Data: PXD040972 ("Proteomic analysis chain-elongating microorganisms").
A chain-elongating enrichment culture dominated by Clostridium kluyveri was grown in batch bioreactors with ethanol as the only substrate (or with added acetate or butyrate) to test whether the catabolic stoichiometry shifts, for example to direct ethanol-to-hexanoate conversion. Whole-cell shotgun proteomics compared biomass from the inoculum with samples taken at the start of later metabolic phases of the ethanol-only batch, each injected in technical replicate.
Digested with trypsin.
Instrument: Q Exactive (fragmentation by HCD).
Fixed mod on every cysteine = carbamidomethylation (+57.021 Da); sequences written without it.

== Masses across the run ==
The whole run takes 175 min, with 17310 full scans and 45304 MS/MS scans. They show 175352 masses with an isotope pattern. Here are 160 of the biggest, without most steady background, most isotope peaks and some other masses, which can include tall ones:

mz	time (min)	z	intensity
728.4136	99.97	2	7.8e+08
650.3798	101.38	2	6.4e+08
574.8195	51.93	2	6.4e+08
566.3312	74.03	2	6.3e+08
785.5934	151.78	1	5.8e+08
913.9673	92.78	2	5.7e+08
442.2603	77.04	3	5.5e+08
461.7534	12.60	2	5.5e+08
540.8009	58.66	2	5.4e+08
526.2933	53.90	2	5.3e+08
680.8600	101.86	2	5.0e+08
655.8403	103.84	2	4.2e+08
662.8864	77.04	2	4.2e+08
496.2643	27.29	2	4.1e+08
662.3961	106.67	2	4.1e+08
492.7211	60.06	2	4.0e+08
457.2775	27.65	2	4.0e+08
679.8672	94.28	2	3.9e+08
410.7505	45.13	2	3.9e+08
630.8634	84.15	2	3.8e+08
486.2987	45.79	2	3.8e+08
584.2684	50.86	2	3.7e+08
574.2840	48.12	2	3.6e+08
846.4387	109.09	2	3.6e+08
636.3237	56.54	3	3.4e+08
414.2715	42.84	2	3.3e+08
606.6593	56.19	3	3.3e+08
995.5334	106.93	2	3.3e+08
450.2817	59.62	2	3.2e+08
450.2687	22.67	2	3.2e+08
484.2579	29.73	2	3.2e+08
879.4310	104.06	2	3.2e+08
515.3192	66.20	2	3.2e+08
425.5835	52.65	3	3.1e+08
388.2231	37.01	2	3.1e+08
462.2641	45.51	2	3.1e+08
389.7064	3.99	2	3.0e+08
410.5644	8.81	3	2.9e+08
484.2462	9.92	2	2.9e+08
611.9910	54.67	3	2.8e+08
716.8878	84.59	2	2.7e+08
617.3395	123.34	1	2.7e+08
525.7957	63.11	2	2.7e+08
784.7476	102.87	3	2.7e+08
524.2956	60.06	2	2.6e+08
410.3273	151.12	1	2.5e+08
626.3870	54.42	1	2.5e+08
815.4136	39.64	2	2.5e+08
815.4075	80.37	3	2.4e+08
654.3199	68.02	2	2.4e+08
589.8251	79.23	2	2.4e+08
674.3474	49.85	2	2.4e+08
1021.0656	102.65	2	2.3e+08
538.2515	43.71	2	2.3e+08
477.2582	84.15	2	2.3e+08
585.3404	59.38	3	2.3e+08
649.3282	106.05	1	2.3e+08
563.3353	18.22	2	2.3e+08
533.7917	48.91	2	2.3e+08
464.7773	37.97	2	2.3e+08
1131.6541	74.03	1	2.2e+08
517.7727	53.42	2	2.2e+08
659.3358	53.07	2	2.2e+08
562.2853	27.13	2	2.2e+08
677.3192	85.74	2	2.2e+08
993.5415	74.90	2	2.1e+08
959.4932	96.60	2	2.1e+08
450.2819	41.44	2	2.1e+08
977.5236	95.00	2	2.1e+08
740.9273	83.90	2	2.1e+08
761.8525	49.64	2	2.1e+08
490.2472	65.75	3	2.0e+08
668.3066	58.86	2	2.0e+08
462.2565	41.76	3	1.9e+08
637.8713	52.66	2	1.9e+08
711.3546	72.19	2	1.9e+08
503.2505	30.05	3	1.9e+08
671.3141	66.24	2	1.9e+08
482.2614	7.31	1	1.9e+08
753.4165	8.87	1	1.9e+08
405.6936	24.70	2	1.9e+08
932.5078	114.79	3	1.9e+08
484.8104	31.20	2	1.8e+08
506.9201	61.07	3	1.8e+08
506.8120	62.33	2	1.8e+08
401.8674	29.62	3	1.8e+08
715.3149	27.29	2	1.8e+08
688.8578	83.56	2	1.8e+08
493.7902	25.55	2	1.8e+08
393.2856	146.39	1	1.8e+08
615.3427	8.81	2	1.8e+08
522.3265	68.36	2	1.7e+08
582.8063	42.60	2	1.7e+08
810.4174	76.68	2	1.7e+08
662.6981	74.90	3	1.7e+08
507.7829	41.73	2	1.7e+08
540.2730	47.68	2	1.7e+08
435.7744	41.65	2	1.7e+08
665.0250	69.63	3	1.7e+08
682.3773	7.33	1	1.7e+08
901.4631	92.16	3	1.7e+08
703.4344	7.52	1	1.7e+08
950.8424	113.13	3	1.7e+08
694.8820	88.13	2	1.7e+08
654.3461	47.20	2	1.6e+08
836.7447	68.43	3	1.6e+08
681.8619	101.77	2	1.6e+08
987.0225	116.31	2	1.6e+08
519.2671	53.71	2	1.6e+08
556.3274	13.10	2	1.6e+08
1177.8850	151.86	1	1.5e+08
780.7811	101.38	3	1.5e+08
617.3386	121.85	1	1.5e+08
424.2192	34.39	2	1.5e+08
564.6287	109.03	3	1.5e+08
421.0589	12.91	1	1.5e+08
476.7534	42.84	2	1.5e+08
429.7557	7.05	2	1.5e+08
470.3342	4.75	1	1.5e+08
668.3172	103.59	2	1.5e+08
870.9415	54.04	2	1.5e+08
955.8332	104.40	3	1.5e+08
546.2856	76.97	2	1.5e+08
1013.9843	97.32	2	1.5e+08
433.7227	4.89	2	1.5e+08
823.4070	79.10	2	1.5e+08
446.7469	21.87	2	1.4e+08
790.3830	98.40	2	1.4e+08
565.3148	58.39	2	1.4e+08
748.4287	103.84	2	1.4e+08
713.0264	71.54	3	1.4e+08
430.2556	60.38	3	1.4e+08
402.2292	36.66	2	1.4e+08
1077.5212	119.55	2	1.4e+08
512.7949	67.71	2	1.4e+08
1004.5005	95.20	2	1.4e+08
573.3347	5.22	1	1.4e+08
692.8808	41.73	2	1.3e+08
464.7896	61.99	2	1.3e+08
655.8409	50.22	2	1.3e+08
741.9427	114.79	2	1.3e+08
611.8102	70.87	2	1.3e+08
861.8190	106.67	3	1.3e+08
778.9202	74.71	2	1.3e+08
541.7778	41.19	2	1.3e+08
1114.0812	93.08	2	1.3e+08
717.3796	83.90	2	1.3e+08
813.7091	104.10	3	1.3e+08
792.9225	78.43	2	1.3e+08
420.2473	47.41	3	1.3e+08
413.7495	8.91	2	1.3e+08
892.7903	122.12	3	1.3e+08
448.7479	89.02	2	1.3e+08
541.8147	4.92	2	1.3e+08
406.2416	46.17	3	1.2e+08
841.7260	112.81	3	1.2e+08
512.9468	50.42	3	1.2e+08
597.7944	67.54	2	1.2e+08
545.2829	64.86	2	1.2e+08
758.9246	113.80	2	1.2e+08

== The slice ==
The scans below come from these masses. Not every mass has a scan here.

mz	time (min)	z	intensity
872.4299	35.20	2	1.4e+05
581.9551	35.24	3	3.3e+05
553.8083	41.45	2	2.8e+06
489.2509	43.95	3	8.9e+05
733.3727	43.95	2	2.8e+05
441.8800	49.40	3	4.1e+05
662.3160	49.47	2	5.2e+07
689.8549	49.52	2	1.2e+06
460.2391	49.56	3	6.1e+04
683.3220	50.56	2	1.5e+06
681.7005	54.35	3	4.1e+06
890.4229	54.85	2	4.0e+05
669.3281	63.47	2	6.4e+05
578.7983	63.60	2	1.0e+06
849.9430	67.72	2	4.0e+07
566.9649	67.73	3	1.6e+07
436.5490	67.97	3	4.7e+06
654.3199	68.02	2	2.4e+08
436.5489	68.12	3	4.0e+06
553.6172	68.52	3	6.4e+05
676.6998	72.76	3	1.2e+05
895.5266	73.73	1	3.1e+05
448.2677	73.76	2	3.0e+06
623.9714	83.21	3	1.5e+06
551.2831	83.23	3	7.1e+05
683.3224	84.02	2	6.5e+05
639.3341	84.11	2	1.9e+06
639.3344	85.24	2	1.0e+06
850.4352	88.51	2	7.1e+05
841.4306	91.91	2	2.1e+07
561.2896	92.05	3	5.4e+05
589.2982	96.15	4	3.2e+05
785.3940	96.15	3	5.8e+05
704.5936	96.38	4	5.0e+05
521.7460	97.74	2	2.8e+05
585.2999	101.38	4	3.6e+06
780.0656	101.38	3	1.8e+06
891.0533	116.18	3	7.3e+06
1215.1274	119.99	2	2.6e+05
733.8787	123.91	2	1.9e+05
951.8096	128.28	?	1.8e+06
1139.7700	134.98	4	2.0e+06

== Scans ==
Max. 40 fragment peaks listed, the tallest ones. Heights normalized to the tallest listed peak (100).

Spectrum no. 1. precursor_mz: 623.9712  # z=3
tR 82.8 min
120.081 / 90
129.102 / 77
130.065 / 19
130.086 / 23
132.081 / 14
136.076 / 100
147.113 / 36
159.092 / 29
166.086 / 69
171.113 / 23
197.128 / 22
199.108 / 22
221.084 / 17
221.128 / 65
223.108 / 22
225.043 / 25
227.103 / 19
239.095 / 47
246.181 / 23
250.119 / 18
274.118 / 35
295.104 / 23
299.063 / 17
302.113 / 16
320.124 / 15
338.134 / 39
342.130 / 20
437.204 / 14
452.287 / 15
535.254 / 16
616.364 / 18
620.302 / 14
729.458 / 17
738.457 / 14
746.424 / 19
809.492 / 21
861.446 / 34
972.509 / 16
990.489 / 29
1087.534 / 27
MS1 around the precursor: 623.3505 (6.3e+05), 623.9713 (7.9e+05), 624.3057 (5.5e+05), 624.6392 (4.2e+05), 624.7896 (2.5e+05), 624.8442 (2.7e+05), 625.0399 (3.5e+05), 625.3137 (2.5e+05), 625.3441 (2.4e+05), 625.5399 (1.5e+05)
Proposed peptide: TFKENYPEDWNSIVK - 99%
Peak assignments: imm(F) at 120.081 | y(1)-H2O at 129.102 | y(1)-NH3 at 130.086 | imm(Y) at 136.076 | y(1) at 147.113 | imm(W) at 159.092 | int PE-CO at 199.108 | a(2) at 221.128 | int PE at 227.103 | y(2) at 246.181 | int DW-CO at 274.118 | int DW at 302.113 | int PED at 342.130 | int KENY at 535.254 | b(5) at 620.302 | y(6) at 746.424 | y(7) at 861.446 | y(8) at 990.489 | y(9) at 1087.534

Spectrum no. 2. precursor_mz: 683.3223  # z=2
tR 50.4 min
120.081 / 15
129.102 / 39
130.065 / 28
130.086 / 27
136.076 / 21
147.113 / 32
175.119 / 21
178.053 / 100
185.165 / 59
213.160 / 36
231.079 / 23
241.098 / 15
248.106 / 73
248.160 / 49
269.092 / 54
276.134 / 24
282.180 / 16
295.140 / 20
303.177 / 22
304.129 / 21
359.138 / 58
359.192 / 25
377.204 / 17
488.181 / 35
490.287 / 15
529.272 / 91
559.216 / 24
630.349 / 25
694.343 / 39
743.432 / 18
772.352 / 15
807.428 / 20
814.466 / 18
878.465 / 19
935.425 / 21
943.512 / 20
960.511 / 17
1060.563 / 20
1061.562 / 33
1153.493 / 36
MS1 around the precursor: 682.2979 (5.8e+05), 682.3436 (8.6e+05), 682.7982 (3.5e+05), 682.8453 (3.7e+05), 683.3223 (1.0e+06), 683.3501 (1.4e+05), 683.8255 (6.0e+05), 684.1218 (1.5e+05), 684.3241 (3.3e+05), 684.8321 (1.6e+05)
Proposed peptide: (+42.01)-MGQEALGM(+15.99)IETK - 99%
Peak assignments: y(1)-H2O at 129.102 | y(1)-NH3 at 130.086 | y(1) at 147.113 | b(2) at 231.079 | y(2) at 248.160 | b(3) at 359.138 | y(3)-H2O at 359.192 | y(3) at 377.204 | b(4) at 488.181 | y(4) at 490.287 | b(5) at 559.216 | y(6)-CH4SO at 630.349 | y(6) at 694.343 | y(7)-CH4SO at 743.432 | y(7) at 807.428 | y(8)-CH4SO at 814.466 | y(8) at 878.465 | y(9)-CH4SO at 943.512

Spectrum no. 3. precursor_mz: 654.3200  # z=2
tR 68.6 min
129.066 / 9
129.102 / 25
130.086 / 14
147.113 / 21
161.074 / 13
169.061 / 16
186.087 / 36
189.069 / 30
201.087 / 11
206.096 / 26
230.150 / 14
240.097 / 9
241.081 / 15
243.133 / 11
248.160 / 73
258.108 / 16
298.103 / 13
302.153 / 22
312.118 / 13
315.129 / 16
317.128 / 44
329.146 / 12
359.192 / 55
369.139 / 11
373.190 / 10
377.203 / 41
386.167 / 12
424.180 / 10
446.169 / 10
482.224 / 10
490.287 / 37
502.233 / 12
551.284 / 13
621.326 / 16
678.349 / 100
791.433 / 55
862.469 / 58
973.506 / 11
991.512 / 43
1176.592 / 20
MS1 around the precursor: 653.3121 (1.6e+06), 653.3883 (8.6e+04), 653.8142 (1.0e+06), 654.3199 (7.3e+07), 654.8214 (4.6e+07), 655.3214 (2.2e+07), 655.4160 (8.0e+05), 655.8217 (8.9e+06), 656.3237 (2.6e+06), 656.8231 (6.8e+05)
Against scan 2, the neutral mass is about 58.00 Da lighter. The peaks in common include that scan's y(1), y(2), y(3) and y(4).
Proposed peptide: MGQEALGMIETK - 99%
Peak assignments: y(1)-H2O at 129.102 | y(1)-NH3 at 130.086 | y(1) at 147.113 | a(2) at 161.074 | int GQ at 186.087 | b(2) at 189.069 | int EA at 201.087 | y(2)-H2O at 230.150 | int QE-H2O at 240.097 | int IE at 243.133 | y(2) at 248.160 | int QE at 258.108 | int LGM at 302.153 | int GQE at 315.129 | b(3) at 317.128 | int QEA at 329.146 | y(3)-H2O at 359.192 | int ALGM at 373.190 | y(3) at 377.203 | int GQEA at 386.167 | b(4) at 446.169 | y(4) at 490.287 | y(10)-H2O^2 at 551.284 | y(5) at 621.326 | y(6) at 678.349 | y(7) at 791.433 | y(8) at 862.469 | y(9)-H2O at 973.506 | y(9) at 991.512 | y(11) at 1176.592

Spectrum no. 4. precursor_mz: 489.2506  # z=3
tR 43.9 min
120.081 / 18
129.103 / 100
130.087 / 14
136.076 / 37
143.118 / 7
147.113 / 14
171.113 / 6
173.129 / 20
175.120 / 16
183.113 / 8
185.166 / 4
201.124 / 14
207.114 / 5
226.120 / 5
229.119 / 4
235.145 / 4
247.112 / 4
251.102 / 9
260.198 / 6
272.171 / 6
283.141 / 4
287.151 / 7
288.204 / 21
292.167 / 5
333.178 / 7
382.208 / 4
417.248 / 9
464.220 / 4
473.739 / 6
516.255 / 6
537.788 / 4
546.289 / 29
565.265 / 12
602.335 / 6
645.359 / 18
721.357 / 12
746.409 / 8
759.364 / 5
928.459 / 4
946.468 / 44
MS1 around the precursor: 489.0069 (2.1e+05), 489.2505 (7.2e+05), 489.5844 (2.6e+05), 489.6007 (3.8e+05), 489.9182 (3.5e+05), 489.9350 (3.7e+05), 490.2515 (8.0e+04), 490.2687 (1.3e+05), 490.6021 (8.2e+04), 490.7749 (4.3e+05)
Proposed peptide: IDYKPQGVTMGEK - 99%
Peak assignments: y(1)-H2O at 129.103 | y(1)-NH3 at 130.087 | imm(Y) at 136.076 | y(1) at 147.113 | a(2) at 201.124 | b(2) at 229.119 | y(5)^2 at 283.141 | y(3) at 333.178 | int PQGV at 382.208 | y(4) at 464.220 | y(9)^2 at 473.739 | y(10)^2 at 537.788 | y(5) at 565.265 | y(7) at 721.357 | y(9)-H2O at 928.459 | y(9) at 946.468
Further peaks fit a co-eluting peptide: KVAYGTTTVEEIR, charge 3, m/z 489.60; its peaks: y(1) at 175.120 | y(2) at 288.204 | y(3) at 417.248 | y(4) at 546.289 | y(5) at 645.359 | y(6) at 746.409

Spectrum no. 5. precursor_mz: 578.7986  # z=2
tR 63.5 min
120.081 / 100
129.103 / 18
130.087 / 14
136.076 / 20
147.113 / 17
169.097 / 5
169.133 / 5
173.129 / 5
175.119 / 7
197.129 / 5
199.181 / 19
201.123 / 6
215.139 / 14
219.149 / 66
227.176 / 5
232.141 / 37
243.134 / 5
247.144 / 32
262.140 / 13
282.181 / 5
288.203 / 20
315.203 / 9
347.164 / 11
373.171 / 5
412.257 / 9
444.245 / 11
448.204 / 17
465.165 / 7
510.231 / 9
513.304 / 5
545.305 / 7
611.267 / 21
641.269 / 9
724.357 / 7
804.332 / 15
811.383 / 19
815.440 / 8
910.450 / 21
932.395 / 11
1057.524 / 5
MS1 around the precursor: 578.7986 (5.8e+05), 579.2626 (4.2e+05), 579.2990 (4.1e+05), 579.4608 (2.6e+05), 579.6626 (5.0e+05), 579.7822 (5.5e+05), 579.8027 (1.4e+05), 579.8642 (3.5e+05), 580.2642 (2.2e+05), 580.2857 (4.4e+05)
Proposed peptide: VFVSIYGEDK - 99%
Peak assignments: imm(F) at 120.081 | y(1)-H2O at 129.103 | y(1)-NH3 at 130.087 | imm(Y) at 136.076 | y(1) at 147.113 | int SI-CO at 173.129 | int SI at 201.123 | a(2) at 219.149 | b(2) at 247.144 | y(2) at 262.140 | y(3)-H2O at 373.171 | y(4) at 448.204 | int YGED at 465.165 | y(5) at 611.267 | y(6) at 724.357 | y(7) at 811.383 | y(8) at 910.450 | y(9) at 1057.524

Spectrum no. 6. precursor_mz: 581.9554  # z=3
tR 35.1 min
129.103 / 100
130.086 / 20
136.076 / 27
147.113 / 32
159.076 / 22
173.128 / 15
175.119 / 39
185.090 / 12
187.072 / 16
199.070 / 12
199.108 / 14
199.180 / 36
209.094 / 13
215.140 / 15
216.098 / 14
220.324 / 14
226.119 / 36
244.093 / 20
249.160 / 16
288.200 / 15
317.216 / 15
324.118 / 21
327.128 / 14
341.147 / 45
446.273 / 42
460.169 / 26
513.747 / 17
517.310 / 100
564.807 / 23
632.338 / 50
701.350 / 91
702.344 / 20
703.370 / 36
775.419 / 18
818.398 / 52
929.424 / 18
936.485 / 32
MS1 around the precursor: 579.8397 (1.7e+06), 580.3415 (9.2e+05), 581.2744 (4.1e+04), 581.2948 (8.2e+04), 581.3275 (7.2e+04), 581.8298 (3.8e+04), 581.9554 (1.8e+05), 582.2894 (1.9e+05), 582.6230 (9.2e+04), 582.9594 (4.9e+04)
Proposed peptide: KIN(+0.98)GATDPQDADAGTIR - 90%
Peak assignments: int GT at 159.076 | y(1) at 175.119 | int DA at 187.072 | b(4)-NH3^2 at 199.108 | int TI at 215.140 | int QD-CO at 216.098 | int PQ at 226.119 | int QD at 244.093 | y(2) at 288.200 | int DPQ at 341.147 | y(4) at 446.273 | y(10)-NH3^2 at 513.747 | y(5) at 517.310 | y(6) at 632.338 | b(7) at 701.350 | y(7) at 703.370 | y(8) at 818.398 | y(9)-NH3 at 929.424

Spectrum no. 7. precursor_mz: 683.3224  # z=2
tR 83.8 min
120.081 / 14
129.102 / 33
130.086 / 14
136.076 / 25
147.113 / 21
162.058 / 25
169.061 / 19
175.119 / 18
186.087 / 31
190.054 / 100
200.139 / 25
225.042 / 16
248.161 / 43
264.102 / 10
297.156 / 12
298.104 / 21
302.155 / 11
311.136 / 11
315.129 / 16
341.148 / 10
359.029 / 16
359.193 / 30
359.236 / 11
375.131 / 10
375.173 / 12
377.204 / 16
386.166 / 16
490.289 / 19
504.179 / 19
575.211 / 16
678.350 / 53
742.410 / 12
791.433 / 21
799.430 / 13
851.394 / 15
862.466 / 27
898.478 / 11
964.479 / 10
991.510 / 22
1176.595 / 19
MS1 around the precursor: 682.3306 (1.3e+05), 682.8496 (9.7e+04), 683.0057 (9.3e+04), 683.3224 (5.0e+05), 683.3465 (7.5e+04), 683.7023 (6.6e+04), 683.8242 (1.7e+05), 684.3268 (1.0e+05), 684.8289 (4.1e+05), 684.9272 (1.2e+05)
Same precursor as scan 2, but 33 min later. A modification may sit on another residue here, which would move the fragments between the two sites. The peaks in common include that scan's y(1), y(2), y(3) and y(4).
Proposed peptide: (+42.01)-M(+15.99)GQEALGMIETK - 99%
Peak assignments: y(1)-H2O at 129.102 | y(1)-NH3 at 130.086 | y(1) at 147.113 | a(1) at 162.058 | int GQ at 186.087 | b(1) at 190.054 | y(2) at 248.161 | int LGM at 302.155 | b(3)-CH4SO at 311.136 | int GQE at 315.129 | y(3)-H2O at 359.193 | b(3) at 375.131 | y(3) at 377.204 | int GQEA at 386.166 | y(4) at 490.289 | b(4) at 504.179 | b(5) at 575.211 | y(6) at 678.350 | y(7) at 791.433 | y(8) at 862.466 | y(9) at 991.510 | y(11) at 1176.595

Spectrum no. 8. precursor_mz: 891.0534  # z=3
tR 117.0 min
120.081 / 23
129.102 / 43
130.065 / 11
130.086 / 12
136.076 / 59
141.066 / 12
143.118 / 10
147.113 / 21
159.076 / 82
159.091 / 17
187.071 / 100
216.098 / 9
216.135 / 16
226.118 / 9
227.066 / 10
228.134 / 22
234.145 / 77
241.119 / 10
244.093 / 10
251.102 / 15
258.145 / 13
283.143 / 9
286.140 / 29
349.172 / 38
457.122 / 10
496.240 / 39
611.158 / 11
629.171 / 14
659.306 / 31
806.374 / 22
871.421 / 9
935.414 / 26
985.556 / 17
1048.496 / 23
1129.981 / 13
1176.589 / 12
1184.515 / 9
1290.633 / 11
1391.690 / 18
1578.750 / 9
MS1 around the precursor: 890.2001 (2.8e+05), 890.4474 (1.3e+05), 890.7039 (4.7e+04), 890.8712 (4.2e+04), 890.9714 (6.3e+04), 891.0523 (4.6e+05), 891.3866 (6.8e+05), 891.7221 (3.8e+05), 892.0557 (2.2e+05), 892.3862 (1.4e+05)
Proposed peptide: DAVQDDDGDYWTNKLEFYFDSK - 99%
Peak assignments: imm(F) at 120.081 | y(1)-H2O at 129.102 | y(1)-NH3 at 130.086 | imm(Y) at 136.076 | y(1) at 147.113 | a(2) at 159.076 | imm(W) at 159.091 | b(2) at 187.071 | int TN at 216.098 | y(2)-H2O at 216.135 | int VQ at 228.134 | y(2) at 234.145 | int QD at 244.093 | a(3) at 258.145 | b(3) at 286.140 | y(3) at 349.172 | y(4) at 496.240 | y(5) at 659.306 | y(6) at 806.374 | y(7) at 935.414 | y(8) at 1048.496 | y(9) at 1176.589 | y(19)-H2O^2 at 1184.515 | y(10) at 1290.633 | y(11) at 1391.690

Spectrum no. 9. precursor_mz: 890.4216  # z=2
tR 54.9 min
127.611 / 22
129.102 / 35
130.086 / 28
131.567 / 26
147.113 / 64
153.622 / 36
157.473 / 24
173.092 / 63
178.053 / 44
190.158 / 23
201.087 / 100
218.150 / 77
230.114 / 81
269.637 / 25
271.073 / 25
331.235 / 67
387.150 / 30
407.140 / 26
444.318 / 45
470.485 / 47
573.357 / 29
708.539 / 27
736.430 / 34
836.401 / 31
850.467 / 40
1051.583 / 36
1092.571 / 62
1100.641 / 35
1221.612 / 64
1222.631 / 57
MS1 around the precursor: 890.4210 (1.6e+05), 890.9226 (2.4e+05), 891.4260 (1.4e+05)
Proposed peptide: AETQEEGNANYEILAK - 99%
Peak assignments: y(1)-H2O at 129.102 | y(1)-NH3 at 130.086 | y(1) at 147.113 | a(2) at 173.092 | b(2) at 201.087 | y(2) at 218.150 | int TQ at 230.114 | y(3) at 331.235 | int QEE at 387.150 | y(4) at 444.318 | y(5) at 573.357 | y(6) at 736.430 | y(7) at 850.467 | y(10) at 1092.571 | y(11) at 1221.612

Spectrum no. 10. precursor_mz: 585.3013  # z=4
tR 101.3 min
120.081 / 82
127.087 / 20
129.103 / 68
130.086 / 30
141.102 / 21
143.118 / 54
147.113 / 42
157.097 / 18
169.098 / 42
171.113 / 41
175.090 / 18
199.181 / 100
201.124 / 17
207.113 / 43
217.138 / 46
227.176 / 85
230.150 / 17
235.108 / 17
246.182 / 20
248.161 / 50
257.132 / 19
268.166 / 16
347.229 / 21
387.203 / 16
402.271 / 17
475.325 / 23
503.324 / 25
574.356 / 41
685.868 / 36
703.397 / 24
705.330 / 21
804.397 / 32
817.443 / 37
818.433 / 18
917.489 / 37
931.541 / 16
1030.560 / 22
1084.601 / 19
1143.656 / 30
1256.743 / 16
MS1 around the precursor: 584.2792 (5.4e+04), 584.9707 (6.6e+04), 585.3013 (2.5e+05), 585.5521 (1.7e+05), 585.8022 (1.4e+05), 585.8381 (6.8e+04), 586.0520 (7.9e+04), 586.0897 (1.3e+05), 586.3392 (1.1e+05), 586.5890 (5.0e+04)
Proposed peptide: VAMLSFSTMGSASHELVDKVTK - 90%
Peak assignments: imm(F) at 120.081 | y(1)-H2O at 129.103 | y(1)-NH3 at 130.086 | a(2) at 143.118 | y(1) at 147.113 | b(2) at 171.113 | y(2)-H2O at 230.150 | y(2) at 248.161 | y(3) at 347.229 | y(4) at 475.325 | y(13)^2 at 685.868 | y(8) at 931.541

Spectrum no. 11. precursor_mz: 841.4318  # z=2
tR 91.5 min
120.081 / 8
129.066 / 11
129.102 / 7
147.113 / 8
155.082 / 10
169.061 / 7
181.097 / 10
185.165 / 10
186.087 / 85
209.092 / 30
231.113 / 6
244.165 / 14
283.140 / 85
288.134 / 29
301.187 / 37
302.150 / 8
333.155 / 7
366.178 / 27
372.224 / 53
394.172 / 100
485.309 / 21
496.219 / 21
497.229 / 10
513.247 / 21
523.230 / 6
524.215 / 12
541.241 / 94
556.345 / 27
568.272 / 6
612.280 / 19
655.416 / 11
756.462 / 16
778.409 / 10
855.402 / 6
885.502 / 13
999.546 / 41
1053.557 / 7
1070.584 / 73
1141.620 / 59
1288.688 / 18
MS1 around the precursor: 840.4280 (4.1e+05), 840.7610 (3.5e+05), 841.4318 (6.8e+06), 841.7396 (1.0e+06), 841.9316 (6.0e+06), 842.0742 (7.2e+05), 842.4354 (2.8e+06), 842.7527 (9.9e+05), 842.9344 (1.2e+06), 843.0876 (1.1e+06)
Proposed peptide: (-17.03)-QPGQFAANETVAIAGPK - 99%
Peak assignments: imm(F) at 120.081 | int AG at 129.066 | y(1)-H2O at 129.102 | y(1) at 147.113 | int PG at 155.082 | a(2) at 181.097 | int GQ at 186.087 | b(2) at 209.092 | y(2) at 244.165 | int PGQ at 283.140 | y(3) at 301.187 | int GQF at 333.155 | a(4) at 366.178 | y(4) at 372.224 | b(4) at 394.172 | y(5) at 485.309 | a(5) at 513.247 | b(5)-H2O at 523.230 | b(5)-NH3 at 524.215 | b(5) at 541.241 | y(6) at 556.345 | b(6) at 612.280 | y(7) at 655.416 | y(8) at 756.462 | y(9) at 885.502 | y(10) at 999.546 | y(11)-NH3 at 1053.557 | y(11) at 1070.584 | y(12) at 1141.620 | y(13) at 1288.688

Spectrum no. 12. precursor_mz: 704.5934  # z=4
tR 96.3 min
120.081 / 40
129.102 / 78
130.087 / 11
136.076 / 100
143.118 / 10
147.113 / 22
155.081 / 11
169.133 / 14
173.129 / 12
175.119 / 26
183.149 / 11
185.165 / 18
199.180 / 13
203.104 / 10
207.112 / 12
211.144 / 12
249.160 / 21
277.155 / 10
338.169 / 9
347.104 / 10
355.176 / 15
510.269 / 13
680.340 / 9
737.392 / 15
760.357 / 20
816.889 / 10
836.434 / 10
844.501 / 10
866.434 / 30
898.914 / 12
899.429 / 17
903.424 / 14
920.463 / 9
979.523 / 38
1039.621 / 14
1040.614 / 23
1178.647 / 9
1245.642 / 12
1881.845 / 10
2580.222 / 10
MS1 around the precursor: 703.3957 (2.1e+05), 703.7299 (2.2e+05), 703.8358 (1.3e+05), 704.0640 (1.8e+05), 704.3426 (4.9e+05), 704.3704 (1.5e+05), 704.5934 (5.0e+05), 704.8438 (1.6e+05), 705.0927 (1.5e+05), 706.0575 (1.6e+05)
Proposed peptide: QTDKYLGNVYLCDAGHLEVQYTAR with an M+1 precursor - 90%
Peak assignments: imm(Y) at 136.076 | y(1) at 175.119 | int CDA at 347.104 | y(4) at 510.269 | y(12)^2 at 680.340 | y(6) at 737.392 | y(13)^2 at 760.357 | y(14)^2 at 816.889 | y(7) at 866.434 | b(8)-NH3 at 903.424 | b(8) at 920.463 | y(8) at 979.523

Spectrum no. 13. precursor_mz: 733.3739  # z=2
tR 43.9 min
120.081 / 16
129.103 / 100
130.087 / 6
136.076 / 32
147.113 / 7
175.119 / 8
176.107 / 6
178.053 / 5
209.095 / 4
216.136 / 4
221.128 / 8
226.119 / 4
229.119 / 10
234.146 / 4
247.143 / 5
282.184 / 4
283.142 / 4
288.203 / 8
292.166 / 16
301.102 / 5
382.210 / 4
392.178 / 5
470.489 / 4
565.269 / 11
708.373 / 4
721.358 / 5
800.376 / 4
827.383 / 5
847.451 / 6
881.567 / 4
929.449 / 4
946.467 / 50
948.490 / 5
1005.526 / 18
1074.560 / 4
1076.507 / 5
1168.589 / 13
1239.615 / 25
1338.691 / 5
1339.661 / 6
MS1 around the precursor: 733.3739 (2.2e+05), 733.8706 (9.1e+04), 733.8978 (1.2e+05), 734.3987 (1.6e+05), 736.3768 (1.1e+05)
The same neutral mass as scan 4, in a different charge state and at about the same time. Shared peaks include that scan's b(2), y(1), y(5), y(7) and y(9).
Proposed peptide: IDYKPQGVTMGEK - 99%
Peak assignments: y(1)-H2O at 129.103 | y(1)-NH3 at 130.087 | imm(Y) at 136.076 | y(1) at 147.113 | b(2) at 229.119 | int PQG at 283.142 | int PQGV at 382.210 | b(3) at 392.178 | y(5) at 565.269 | y(7) at 721.358 | y(9)-NH3 at 929.449 | y(9) at 946.467 | y(10) at 1074.560
Further peaks fit a co-eluting peptide: KVAYGTTTVEEIR, charge 2, m/z 733.90; its peaks: y(1) at 175.119 | y(2) at 288.203 | y(7) at 847.451 | y(9) at 1005.526 | y(10) at 1168.589 | y(12) at 1338.691

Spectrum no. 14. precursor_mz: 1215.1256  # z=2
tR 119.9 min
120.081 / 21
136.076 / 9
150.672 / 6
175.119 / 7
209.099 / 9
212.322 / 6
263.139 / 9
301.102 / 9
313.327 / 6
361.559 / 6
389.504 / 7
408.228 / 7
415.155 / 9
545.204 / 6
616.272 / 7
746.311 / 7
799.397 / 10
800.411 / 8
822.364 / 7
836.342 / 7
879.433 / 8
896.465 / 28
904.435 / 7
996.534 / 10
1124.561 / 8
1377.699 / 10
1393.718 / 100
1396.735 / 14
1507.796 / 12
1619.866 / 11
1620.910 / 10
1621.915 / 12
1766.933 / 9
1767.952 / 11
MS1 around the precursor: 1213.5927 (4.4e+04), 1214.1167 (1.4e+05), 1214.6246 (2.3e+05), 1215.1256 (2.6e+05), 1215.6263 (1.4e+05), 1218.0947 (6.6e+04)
Proposed peptide: VANNDFFLIPTAEVPVTNFYR with an M+2 precursor - 85%
Peak assignments: imm(F) at 120.081 | imm(Y) at 136.076 | y(1) at 175.119 | int FFL at 408.228 | int ANND at 415.155 | y(6) at 799.397 | y(7)-NH3 at 879.433 | y(7) at 896.465 | b(8)-NH3 at 904.435 | y(9) at 1124.561 | y(12) at 1393.718 | y(14) at 1619.866 | y(15) at 1766.933

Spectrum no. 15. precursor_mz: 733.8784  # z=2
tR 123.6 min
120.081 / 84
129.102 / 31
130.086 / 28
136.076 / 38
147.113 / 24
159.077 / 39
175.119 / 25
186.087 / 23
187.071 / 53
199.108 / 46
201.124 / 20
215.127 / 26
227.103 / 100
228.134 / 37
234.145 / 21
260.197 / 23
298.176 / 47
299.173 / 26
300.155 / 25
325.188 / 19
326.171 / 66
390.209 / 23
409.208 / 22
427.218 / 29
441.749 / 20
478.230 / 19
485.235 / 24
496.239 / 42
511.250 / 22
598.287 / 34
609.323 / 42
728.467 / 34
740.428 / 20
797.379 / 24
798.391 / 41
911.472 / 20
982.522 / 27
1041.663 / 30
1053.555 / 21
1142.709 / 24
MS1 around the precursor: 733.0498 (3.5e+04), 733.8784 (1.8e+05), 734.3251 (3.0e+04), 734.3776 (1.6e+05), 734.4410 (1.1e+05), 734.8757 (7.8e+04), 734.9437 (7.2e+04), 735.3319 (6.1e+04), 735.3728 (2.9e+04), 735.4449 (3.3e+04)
Proposed peptide: unknown

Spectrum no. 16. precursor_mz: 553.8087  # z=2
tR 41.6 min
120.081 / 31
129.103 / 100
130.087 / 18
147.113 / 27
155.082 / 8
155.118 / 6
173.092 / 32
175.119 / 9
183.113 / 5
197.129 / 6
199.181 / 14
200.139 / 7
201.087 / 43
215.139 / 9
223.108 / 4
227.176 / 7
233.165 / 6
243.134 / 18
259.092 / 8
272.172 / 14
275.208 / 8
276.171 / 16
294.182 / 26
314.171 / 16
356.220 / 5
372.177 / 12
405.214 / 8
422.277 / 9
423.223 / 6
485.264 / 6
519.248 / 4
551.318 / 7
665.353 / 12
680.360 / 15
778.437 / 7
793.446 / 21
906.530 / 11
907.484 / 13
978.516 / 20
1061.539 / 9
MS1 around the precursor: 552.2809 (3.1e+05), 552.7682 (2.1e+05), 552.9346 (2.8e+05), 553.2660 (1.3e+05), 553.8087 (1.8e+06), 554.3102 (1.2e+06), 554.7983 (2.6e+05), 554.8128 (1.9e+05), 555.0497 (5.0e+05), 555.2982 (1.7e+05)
Proposed peptide: none found

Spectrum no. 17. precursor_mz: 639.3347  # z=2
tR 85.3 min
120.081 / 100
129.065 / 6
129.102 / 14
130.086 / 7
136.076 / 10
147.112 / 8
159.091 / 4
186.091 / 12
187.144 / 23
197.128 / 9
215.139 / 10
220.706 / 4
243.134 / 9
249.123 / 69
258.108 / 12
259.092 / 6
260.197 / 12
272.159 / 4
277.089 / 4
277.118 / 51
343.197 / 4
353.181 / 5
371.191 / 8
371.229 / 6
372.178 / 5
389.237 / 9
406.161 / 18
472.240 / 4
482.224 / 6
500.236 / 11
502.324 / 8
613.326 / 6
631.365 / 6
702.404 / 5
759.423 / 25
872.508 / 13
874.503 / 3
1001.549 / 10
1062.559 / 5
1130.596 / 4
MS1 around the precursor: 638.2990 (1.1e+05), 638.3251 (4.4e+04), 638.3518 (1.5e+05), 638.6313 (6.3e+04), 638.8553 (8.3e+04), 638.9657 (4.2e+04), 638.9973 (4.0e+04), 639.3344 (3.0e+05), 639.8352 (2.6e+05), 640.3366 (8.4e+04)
Proposed peptide: FEEIGAEIELK - 99%
Peak assignments: imm(F) at 120.081 | int GA at 129.065 | y(1)-H2O at 129.102 | y(1)-NH3 at 130.086 | y(1) at 147.112 | int EI-CO at 215.139 | int EI at 243.134 | a(2) at 249.123 | int GAE at 258.108 | int EE at 259.092 | y(2) at 260.197 | b(2) at 277.118 | int EIGA at 371.191 | y(3)-H2O at 371.229 | int EEI at 372.178 | y(3) at 389.237 | b(3) at 406.161 | y(4) at 502.324 | y(5) at 631.365 | y(6) at 702.404 | y(7) at 759.423 | y(8) at 872.508 | y(9) at 1001.549 | y(10) at 1130.596

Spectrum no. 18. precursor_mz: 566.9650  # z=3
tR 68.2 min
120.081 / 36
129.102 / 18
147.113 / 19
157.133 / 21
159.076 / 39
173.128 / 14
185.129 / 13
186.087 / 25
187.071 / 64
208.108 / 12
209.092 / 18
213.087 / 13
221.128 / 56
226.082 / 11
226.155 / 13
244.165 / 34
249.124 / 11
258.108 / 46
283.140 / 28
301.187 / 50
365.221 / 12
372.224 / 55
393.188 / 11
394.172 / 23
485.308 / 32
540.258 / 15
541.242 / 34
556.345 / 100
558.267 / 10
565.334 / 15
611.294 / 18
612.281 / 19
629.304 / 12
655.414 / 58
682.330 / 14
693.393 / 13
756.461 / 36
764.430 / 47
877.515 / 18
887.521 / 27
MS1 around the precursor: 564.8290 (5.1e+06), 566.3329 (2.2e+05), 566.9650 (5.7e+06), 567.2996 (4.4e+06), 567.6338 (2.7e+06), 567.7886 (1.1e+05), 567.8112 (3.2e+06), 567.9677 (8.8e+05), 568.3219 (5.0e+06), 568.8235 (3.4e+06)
Against scan 11, the neutral mass is about 17.02 Da heavier. Recurring here: scan 11's y(1), y(2), y(3), y(4), y(5), y(6), y(7) and y(8). Shifted by that mass: scan 11's b(5) to 558.267, b(6) to 629.304.
Proposed peptide: QPGQFAANETVAIAGPK - 99%
Peak assignments: imm(F) at 120.081 | y(1)-H2O at 129.102 | y(1) at 147.113 | int AI-CO at 157.133 | int AI at 185.129 | int GQ at 186.087 | b(2)-H2O at 208.108 | b(2)-NH3 at 209.092 | y(2)-H2O at 226.155 | y(2) at 244.165 | b(3) at 283.140 | y(3) at 301.187 | y(4) at 372.224 | b(4)-H2O at 393.188 | b(4)-NH3 at 394.172 | y(5) at 485.308 | b(5)-H2O at 540.258 | b(5)-NH3 at 541.242 | y(6) at 556.345 | b(5) at 558.267 | b(6)-H2O at 611.294 | b(6)-NH3 at 612.281 | b(6) at 629.304 | y(7) at 655.414 | b(7)-H2O at 682.330 | y(8) at 756.461

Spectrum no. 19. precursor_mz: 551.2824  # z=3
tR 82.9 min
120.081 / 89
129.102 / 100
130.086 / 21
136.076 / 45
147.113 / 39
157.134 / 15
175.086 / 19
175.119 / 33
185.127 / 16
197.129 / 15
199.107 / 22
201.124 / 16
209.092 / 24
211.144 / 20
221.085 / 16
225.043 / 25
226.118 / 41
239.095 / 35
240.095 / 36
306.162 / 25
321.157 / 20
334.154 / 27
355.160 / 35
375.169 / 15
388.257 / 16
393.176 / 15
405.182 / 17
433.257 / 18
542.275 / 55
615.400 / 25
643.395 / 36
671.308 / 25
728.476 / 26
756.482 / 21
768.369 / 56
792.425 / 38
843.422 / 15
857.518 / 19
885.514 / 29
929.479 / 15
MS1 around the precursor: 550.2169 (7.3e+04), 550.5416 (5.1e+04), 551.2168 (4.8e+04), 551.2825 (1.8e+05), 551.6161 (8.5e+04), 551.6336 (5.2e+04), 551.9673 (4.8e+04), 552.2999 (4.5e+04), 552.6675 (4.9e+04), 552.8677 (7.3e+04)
Proposed peptide: none found

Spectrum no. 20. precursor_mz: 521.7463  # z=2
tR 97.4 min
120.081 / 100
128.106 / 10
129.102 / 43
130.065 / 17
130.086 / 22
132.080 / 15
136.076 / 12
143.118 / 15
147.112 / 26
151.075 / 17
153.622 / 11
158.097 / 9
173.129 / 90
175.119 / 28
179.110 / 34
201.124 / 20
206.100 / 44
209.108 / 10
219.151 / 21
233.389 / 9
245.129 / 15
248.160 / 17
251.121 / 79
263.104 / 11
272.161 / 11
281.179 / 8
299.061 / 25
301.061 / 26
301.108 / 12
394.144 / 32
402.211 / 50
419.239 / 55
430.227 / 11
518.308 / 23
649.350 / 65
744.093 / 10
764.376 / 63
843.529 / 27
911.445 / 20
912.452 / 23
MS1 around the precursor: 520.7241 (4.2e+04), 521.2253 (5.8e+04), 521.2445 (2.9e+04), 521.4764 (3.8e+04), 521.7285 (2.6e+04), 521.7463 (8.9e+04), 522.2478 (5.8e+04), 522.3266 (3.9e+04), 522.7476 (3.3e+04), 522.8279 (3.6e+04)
Proposed peptide: MFDMVPFR - 99%
Peak assignments: imm(F) at 120.081 | y(1) at 175.119 | int PF at 245.129 | a(2) at 251.121 | int FD at 263.104 | b(3) at 394.144 | y(3)-NH3 at 402.211 | y(3) at 419.239 | y(4) at 518.308 | y(5) at 649.350 | y(6) at 764.376 | y(7) at 911.445

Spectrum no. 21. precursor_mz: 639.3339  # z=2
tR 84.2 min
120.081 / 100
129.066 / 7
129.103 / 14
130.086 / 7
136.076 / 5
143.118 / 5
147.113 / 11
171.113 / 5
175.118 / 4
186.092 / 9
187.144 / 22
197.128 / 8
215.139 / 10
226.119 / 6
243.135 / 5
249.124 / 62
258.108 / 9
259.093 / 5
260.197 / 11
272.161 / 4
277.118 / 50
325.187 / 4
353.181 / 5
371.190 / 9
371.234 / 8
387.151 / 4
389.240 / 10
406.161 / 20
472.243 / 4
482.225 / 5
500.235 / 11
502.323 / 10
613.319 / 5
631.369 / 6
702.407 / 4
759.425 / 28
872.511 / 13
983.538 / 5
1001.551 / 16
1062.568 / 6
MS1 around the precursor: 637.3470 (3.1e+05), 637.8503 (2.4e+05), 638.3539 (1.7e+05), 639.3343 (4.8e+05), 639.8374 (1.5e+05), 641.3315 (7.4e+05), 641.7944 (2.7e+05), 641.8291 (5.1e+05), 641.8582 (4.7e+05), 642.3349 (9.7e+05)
Same precursor as scan 17. The peaks in common include scan 17's y(2), y(3), y(4), y(5), y(6), y(7), y(8) and y(9).
Proposed peptide: FEEIGAEIELK - 99%
Peak assignments: imm(F) at 120.081 | int GA at 129.066 | y(1)-H2O at 129.103 | y(1)-NH3 at 130.086 | int IG-CO at 143.118 | y(1) at 147.113 | int IG at 171.113 | int EI-CO at 215.139 | int EI at 243.135 | a(2) at 249.124 | int GAE at 258.108 | int EE at 259.093 | y(2) at 260.197 | b(2) at 277.118 | int EIGA at 371.190 | y(3)-H2O at 371.234 | y(3) at 389.240 | b(3) at 406.161 | y(4) at 502.323 | y(5) at 631.369 | y(6) at 702.407 | y(7) at 759.425 | y(8) at 872.511 | y(9)-H2O at 983.538 | y(9) at 1001.551

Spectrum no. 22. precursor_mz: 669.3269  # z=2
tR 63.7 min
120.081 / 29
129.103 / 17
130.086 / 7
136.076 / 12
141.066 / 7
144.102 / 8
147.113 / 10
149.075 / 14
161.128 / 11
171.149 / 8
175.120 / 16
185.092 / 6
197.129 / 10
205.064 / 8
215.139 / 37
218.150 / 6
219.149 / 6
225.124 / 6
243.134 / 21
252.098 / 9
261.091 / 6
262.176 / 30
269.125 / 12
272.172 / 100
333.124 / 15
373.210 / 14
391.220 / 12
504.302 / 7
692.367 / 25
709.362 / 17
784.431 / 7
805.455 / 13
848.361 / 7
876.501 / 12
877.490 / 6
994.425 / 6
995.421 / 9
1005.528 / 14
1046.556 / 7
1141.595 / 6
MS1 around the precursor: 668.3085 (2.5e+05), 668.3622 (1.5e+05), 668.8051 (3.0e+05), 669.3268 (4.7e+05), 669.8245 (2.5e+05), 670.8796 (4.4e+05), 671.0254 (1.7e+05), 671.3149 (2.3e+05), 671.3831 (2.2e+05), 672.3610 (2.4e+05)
Proposed peptide: M(+15.99)GQEALGMIE(+14.02)TK - 40%
Peak assignments: y(1)-H2O at 129.103 | y(1)-NH3 at 130.086 | b(2)-CH4SO at 141.066 | y(1) at 147.113 | b(2) at 205.064 | b(3)-CH4SO at 269.125 | b(3) at 333.124 | y(3)-H2O at 373.210 | y(3) at 391.220 | y(4) at 504.302 | y(6) at 692.367 | y(7) at 805.455 | y(8) at 876.501 | y(9) at 1005.528

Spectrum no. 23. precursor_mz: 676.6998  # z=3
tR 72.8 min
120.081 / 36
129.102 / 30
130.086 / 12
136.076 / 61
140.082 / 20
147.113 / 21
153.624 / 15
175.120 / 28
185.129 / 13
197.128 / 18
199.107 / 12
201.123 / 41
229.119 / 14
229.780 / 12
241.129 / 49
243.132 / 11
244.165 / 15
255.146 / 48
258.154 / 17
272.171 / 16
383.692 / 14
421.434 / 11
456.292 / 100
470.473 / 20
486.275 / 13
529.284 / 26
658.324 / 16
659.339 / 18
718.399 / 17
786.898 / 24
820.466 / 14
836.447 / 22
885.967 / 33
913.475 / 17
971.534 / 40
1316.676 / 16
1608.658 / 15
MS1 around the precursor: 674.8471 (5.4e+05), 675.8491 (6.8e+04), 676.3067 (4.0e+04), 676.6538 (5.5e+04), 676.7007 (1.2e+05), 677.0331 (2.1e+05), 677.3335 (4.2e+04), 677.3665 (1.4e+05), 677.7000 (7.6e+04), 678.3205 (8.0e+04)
Proposed peptide: TRPQMSTVRPGVFN(+0.98)ALPR - 90%
Peak assignments: imm(F) at 120.081 | y(1) at 175.120 | int AL at 185.129 | int TV at 201.123 | b(2)-NH3 at 241.129 | y(2)-NH3 at 255.146 | b(2) at 258.154 | y(2) at 272.171 | y(4) at 456.292 | y(9)^2 at 486.275 | b(9)^2 at 529.284 | y(6) at 718.399 | b(14)^2 at 786.898 | y(16)^2 at 885.967 | y(9) at 971.534

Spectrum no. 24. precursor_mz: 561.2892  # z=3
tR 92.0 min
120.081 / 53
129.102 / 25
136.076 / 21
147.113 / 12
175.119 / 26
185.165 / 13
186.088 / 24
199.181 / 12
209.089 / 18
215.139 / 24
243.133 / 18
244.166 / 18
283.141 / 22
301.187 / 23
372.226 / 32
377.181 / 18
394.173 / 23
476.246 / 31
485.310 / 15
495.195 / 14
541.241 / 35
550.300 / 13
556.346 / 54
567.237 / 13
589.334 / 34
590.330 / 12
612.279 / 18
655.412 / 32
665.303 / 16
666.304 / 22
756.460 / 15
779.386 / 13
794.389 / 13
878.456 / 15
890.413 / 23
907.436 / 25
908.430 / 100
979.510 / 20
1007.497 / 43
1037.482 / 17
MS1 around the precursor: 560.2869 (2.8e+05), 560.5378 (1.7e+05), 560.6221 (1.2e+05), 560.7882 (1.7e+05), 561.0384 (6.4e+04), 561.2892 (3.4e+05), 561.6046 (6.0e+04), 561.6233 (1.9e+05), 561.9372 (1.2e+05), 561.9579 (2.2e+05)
The same neutral mass as scan 11, in a different charge state and at about the same time. Shared peaks include scan 11's y(1), y(2), y(3), y(4), y(5), y(6), y(7) and y(8).
Proposed peptide: (-17.03)-QPGQFAANETVAIAGPK - 99%
Peak assignments: imm(F) at 120.081 | y(1)-H2O at 129.102 | y(1) at 147.113 | b(2) at 209.089 | y(2) at 244.166 | int PGQ at 283.141 | y(3) at 301.187 | y(4) at 372.226 | b(4) at 394.173 | y(5) at 485.310 | b(5) at 541.241 | y(6) at 556.346 | b(6) at 612.279 | y(7) at 655.412 | b(7)-H2O at 665.303 | y(8) at 756.460

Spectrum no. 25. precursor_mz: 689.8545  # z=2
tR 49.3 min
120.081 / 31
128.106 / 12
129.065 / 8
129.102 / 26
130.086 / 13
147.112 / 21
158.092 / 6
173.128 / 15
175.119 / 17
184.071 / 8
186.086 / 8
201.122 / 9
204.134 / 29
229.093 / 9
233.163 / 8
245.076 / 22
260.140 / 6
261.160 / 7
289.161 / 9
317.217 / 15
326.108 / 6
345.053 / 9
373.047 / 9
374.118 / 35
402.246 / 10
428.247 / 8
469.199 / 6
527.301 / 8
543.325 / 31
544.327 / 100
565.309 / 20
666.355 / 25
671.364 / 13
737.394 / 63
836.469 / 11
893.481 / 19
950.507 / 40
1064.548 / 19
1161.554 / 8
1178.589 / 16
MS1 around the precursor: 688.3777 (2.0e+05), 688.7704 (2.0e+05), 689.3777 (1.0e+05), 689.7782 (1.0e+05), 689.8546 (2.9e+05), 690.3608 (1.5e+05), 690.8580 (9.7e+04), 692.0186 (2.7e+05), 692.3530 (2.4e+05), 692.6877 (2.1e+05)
Proposed peptide: VTNNGGVATYLNR - 99%
Peak assignments: y(1)-NH3 at 158.092 | a(2) at 173.128 | y(1) at 175.119 | b(2) at 201.122 | int NGG at 229.093 | y(2) at 289.161 | y(3) at 402.246 | b(5)-NH3 at 469.199 | y(4) at 565.309 | y(5) at 666.355 | y(6) at 737.394 | y(8) at 893.481 | y(9) at 950.507 | y(10) at 1064.548 | y(11)-NH3 at 1161.554 | y(11) at 1178.589

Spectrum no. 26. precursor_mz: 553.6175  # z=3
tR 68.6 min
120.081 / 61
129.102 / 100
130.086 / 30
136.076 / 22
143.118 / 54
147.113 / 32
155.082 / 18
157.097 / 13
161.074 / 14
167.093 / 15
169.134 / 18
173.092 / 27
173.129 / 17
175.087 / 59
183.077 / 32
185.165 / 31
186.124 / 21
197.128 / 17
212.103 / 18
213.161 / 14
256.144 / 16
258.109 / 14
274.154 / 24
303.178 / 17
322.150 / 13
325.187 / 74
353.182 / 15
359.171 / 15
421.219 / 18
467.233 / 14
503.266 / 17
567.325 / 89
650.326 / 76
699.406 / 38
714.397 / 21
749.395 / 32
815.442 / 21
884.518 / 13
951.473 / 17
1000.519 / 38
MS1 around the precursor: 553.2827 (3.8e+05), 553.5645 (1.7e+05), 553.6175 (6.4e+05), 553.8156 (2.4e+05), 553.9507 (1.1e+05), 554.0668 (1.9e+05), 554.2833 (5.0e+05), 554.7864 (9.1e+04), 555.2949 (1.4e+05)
Proposed peptide: EAGIVGMGGATFPSHVK with an M+1 precursor - 90%
Peak assignments: imm(F) at 120.081 | y(1)-H2O at 129.102 | y(1)-NH3 at 130.086 | y(1) at 147.113 | a(2) at 173.092 | b(2)-H2O at 183.077 | b(3) at 258.109 | int PSH at 322.150 | b(4)-H2O at 353.182 | int PSHV at 421.219 | y(5) at 567.325 | y(6) at 714.397 | y(7) at 815.442 | y(10) at 1000.519

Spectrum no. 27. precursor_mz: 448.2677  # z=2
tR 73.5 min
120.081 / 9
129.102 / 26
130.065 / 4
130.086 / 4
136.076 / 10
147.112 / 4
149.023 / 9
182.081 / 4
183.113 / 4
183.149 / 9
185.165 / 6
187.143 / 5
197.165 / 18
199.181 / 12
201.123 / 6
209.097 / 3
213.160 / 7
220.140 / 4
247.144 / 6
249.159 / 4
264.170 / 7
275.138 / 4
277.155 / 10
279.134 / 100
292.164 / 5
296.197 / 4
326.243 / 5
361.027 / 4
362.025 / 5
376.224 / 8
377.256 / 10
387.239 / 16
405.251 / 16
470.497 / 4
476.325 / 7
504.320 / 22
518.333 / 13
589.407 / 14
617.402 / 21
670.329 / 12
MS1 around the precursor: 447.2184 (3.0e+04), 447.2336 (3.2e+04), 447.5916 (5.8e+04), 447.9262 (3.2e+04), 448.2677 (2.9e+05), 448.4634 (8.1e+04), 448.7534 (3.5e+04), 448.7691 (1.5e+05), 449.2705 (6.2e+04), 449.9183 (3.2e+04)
Proposed peptide: KYIVIPY - 98%
Peak assignments: imm(Y) at 136.076 | y(1) at 182.081 | int IV-CO at 185.165 | int IV at 213.160 | int YI-CO at 249.159 | a(2) at 264.170 | b(2)-NH3 at 275.138 | int YI at 277.155 | y(2) at 279.134 | b(2) at 292.164 | int IVI at 326.243 | int YIV at 376.224 | a(3) at 377.256 | b(3)-H2O at 387.239 | b(3) at 405.251 | a(4) at 476.325 | b(4) at 504.320 | a(5) at 589.407 | b(5) at 617.402

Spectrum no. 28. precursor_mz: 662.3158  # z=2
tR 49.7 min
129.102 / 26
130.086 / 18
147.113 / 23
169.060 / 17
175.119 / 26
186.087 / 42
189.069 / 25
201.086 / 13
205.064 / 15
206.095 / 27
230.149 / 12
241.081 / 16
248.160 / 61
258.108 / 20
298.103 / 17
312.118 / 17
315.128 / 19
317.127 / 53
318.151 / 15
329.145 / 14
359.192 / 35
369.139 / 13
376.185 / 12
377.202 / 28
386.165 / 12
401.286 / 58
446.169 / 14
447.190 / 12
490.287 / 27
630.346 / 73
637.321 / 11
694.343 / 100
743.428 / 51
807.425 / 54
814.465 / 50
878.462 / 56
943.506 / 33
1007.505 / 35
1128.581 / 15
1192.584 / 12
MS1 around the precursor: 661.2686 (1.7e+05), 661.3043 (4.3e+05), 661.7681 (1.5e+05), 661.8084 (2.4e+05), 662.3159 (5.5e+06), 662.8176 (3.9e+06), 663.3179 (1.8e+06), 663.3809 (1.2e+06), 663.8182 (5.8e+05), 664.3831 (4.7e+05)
Against scan 3, this peptide measures about 15.99 Da heavier. The peaks in common include that scan's b(2), b(3), b(4), y(1), y(2), y(3) and y(4). Shifted by that mass: that scan's y(5) to 637.321, y(6) to 694.343, y(7) to 807.425, y(8) to 878.462, y(9) to 1007.505.
Proposed peptide: MGQEALGM(+15.99)IETK - 99%
Peak assignments: y(1)-H2O at 129.102 | y(1)-NH3 at 130.086 | y(1) at 147.113 | int GQ at 186.087 | b(2) at 189.069 | int EA at 201.086 | int GM(+15.99) at 205.064 | y(2)-H2O at 230.149 | y(2) at 248.160 | int QE at 258.108 | int GQE at 315.128 | b(3) at 317.127 | int QEA at 329.145 | y(3)-H2O at 359.192 | y(3) at 377.202 | int GQEA at 386.165 | b(4) at 446.169 | int GM(+15.99)IE at 447.190 | y(4) at 490.287 | y(6)-CH4SO at 630.346 | y(5) at 637.321 | y(6) at 694.343 | y(7)-CH4SO at 743.428 | y(7) at 807.425 | y(8)-CH4SO at 814.465 | y(8) at 878.462 | y(9)-CH4SO at 943.506 | y(9) at 1007.505 | y(11)-CH4SO at 1128.581 | y(11) at 1192.584

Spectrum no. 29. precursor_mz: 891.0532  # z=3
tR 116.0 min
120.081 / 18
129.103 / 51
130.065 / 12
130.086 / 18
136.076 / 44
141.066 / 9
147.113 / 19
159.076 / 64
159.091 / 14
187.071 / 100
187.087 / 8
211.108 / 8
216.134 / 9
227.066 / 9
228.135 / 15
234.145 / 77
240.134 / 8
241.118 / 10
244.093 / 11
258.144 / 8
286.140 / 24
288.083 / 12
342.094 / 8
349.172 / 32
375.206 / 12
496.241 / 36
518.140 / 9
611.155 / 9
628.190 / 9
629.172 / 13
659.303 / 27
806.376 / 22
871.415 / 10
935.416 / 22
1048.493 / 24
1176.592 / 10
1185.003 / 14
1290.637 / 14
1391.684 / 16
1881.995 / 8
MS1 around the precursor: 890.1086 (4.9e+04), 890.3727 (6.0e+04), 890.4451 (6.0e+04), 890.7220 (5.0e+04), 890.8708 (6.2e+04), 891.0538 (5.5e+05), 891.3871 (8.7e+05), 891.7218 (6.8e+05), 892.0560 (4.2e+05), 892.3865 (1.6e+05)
The same precursor as scan 8. Recurring here: scan 8's y(4), y(5), y(6), y(7), y(8), y(9), y(10) and y(11).
Proposed peptide: DAVQDDDGDYWTNKLEFYFDSK - 99%
Peak assignments: imm(F) at 120.081 | y(1)-H2O at 129.103 | y(1)-NH3 at 130.086 | imm(Y) at 136.076 | y(1) at 147.113 | a(2) at 159.076 | imm(W) at 159.091 | b(2) at 187.071 | y(2)-H2O at 216.134 | int VQ at 228.135 | y(2) at 234.145 | int QD at 244.093 | a(3) at 258.144 | b(3) at 286.140 | int DDG at 288.083 | y(3) at 349.172 | y(4) at 496.241 | y(5) at 659.303 | y(6) at 806.376 | y(7) at 935.416 | y(8) at 1048.493 | y(9) at 1176.592 | y(19)-NH3^2 at 1185.003 | y(10) at 1290.637 | y(11) at 1391.684

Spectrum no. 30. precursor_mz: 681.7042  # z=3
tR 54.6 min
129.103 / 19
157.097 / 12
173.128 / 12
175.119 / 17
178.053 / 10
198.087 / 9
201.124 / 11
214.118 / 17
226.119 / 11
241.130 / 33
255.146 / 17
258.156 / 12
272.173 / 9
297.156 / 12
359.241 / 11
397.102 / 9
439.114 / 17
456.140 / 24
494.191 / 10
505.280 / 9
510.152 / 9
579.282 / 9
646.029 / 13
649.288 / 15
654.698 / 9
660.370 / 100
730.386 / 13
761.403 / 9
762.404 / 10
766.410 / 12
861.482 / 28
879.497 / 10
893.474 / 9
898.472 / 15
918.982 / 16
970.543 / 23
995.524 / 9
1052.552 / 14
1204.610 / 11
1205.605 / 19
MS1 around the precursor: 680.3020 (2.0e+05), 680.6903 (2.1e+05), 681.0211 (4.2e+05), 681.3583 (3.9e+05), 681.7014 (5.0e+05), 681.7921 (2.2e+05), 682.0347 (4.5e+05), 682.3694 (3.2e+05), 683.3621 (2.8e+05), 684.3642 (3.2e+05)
Against scan 23, the neutral mass is about 15.01 Da heavier. The peaks in common include scan 23's b(2), y(1) and y(2). Shifted by that mass, divided by the ion's charge: scan 23's y(16)^2 to 893.474.
Proposed peptide: TRPQM(+15.99)STVRPGVFNALPR - 60%
Peak assignments: y(1) at 175.119 | b(2)-NH3 at 241.130 | y(2)-NH3 at 255.146 | b(2) at 258.156 | y(2) at 272.173 | prec-CH4SO^3 at 660.370 | y(16)-CH4SO^2 at 861.482 | y(16)^2 at 893.474 | y(9) at 970.543

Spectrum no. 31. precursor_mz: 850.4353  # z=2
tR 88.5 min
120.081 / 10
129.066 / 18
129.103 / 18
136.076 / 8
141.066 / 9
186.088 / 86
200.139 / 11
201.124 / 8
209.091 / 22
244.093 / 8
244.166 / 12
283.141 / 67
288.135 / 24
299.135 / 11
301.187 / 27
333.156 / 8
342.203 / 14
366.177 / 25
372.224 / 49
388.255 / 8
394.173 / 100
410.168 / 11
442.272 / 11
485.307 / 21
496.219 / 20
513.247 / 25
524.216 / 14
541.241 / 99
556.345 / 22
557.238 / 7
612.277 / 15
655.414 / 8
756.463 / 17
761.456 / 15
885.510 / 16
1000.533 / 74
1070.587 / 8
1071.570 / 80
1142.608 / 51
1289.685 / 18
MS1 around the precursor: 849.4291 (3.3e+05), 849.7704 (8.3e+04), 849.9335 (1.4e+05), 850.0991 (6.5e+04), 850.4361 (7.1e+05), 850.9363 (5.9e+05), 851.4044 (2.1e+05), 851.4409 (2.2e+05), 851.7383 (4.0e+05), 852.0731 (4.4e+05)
Relative to scan 18, the neutral mass is about 0.98 Da heavier. Shared peaks include that scan's b(3), y(2), y(3), y(4), y(5), y(6), y(7) and y(8).
Proposed peptide: QPGQFAAN(+0.98)ETVAIAGPK - 99%
Peak assignments: imm(F) at 120.081 | int AG at 129.066 | y(1)-H2O at 129.103 | int GQ at 186.088 | int TV at 201.124 | b(2)-NH3 at 209.091 | y(2) at 244.166 | b(3) at 283.141 | y(3) at 301.187 | int GQF at 333.156 | y(4) at 372.224 | b(4)-NH3 at 394.173 | y(5) at 485.307 | b(5)-NH3 at 541.241 | y(6) at 556.345 | b(6)-NH3 at 612.277 | y(7) at 655.414 | y(8) at 756.463 | y(9) at 885.510 | y(10) at 1000.533 | y(11) at 1071.570 | y(12) at 1142.608 | y(13) at 1289.685

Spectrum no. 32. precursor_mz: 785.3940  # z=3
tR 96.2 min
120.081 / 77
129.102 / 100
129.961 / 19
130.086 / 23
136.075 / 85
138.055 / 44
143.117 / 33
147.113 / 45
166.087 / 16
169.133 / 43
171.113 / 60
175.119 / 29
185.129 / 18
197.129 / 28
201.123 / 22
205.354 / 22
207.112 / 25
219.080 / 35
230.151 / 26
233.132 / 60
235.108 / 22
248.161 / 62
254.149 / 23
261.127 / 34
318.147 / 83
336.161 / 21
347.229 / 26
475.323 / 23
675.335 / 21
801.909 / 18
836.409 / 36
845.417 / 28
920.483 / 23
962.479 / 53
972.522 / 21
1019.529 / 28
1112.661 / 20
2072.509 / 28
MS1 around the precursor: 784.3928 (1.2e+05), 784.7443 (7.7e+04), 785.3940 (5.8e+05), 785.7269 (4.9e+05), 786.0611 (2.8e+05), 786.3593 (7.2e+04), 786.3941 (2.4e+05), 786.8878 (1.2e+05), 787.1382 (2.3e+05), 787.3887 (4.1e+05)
Relative to scan 10, this peptide measures about 15.98 Da heavier. Shared peaks include that scan's b(2), y(1), y(2), y(3) and y(4).
Proposed peptide: VAM(+15.99)LSFSTMGSASHELVDKVTK - 90%
Peak assignments: imm(F) at 120.081 | y(1)-H2O at 129.102 | y(1)-NH3 at 130.086 | a(2) at 143.117 | y(1) at 147.113 | b(2) at 171.113 | int LS at 201.123 | int SF-CO at 207.112 | int AM(+15.99) at 219.080 | y(2)-H2O at 230.151 | int M(+15.99)L-CO at 233.132 | int SF at 235.108 | y(2) at 248.161 | b(3)-CH4SO at 254.149 | int M(+15.99)L at 261.127 | b(3) at 318.147 | y(3) at 347.229 | y(4) at 475.323 | y(15)^2 at 801.909 | y(16)^2 at 845.417 | y(18)^2 at 962.479

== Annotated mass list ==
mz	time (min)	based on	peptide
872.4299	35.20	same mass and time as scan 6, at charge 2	KIN(+0.98)GATDPQDADAGTIR
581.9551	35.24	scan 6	KIN(+0.98)GATDPQDADAGTIR
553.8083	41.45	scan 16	unknown
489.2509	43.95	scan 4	IDYKPQGVTMGEK
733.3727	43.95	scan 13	IDYKPQGVTMGEK
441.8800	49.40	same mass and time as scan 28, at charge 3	MGQEALGM(+15.99)IETK
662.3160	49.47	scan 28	MGQEALGM(+15.99)IETK
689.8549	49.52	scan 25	VTNNGGVATYLNR
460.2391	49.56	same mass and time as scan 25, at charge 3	VTNNGGVATYLNR
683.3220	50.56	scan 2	(+42.01)-MGQEALGM(+15.99)IETK
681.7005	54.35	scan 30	TRPQM(+15.99)STVRPGVFNALPR (uncertain)
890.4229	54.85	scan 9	AETQEEGNANYEILAK
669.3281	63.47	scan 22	M(+15.99)GQEALGMIE(+14.02)TK (only a guess)
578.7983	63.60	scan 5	VFVSIYGEDK
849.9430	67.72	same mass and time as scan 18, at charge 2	QPGQFAANETVAIAGPK
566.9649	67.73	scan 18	QPGQFAANETVAIAGPK
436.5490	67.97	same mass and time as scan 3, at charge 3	MGQEALGMIETK
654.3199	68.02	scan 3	MGQEALGMIETK
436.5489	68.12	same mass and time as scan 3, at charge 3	MGQEALGMIETK
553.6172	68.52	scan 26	EAGIVGMGGATFPSHVK with an M+1 precursor
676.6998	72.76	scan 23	TRPQMSTVRPGVFN(+0.98)ALPR
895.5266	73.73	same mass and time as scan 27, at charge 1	KYIVIPY
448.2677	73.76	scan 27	KYIVIPY
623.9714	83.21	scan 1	TFKENYPEDWNSIVK
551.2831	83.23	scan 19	unknown
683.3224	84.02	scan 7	(+42.01)-M(+15.99)GQEALGMIETK
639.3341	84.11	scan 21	FEEIGAEIELK
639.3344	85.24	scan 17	FEEIGAEIELK
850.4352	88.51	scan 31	QPGQFAAN(+0.98)ETVAIAGPK
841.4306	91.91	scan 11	(-17.03)-QPGQFAANETVAIAGPK
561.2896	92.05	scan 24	(-17.03)-QPGQFAANETVAIAGPK
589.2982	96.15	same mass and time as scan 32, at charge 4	VAM(+15.99)LSFSTMGSASHELVDKVTK
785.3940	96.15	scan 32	VAM(+15.99)LSFSTMGSASHELVDKVTK
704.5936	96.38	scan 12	QTDKYLGNVYLCDAGHLEVQYTAR with an M+1 precursor
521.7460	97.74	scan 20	MFDMVPFR
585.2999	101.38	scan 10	VAMLSFSTMGSASHELVDKVTK
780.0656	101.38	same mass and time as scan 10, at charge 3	VAMLSFSTMGSASHELVDKVTK
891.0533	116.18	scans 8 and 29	DAVQDDDGDYWTNKLEFYFDSK
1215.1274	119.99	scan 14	VANNDFFLIPTAEVPVTNFYR with an M+2 precursor
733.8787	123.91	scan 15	unknown
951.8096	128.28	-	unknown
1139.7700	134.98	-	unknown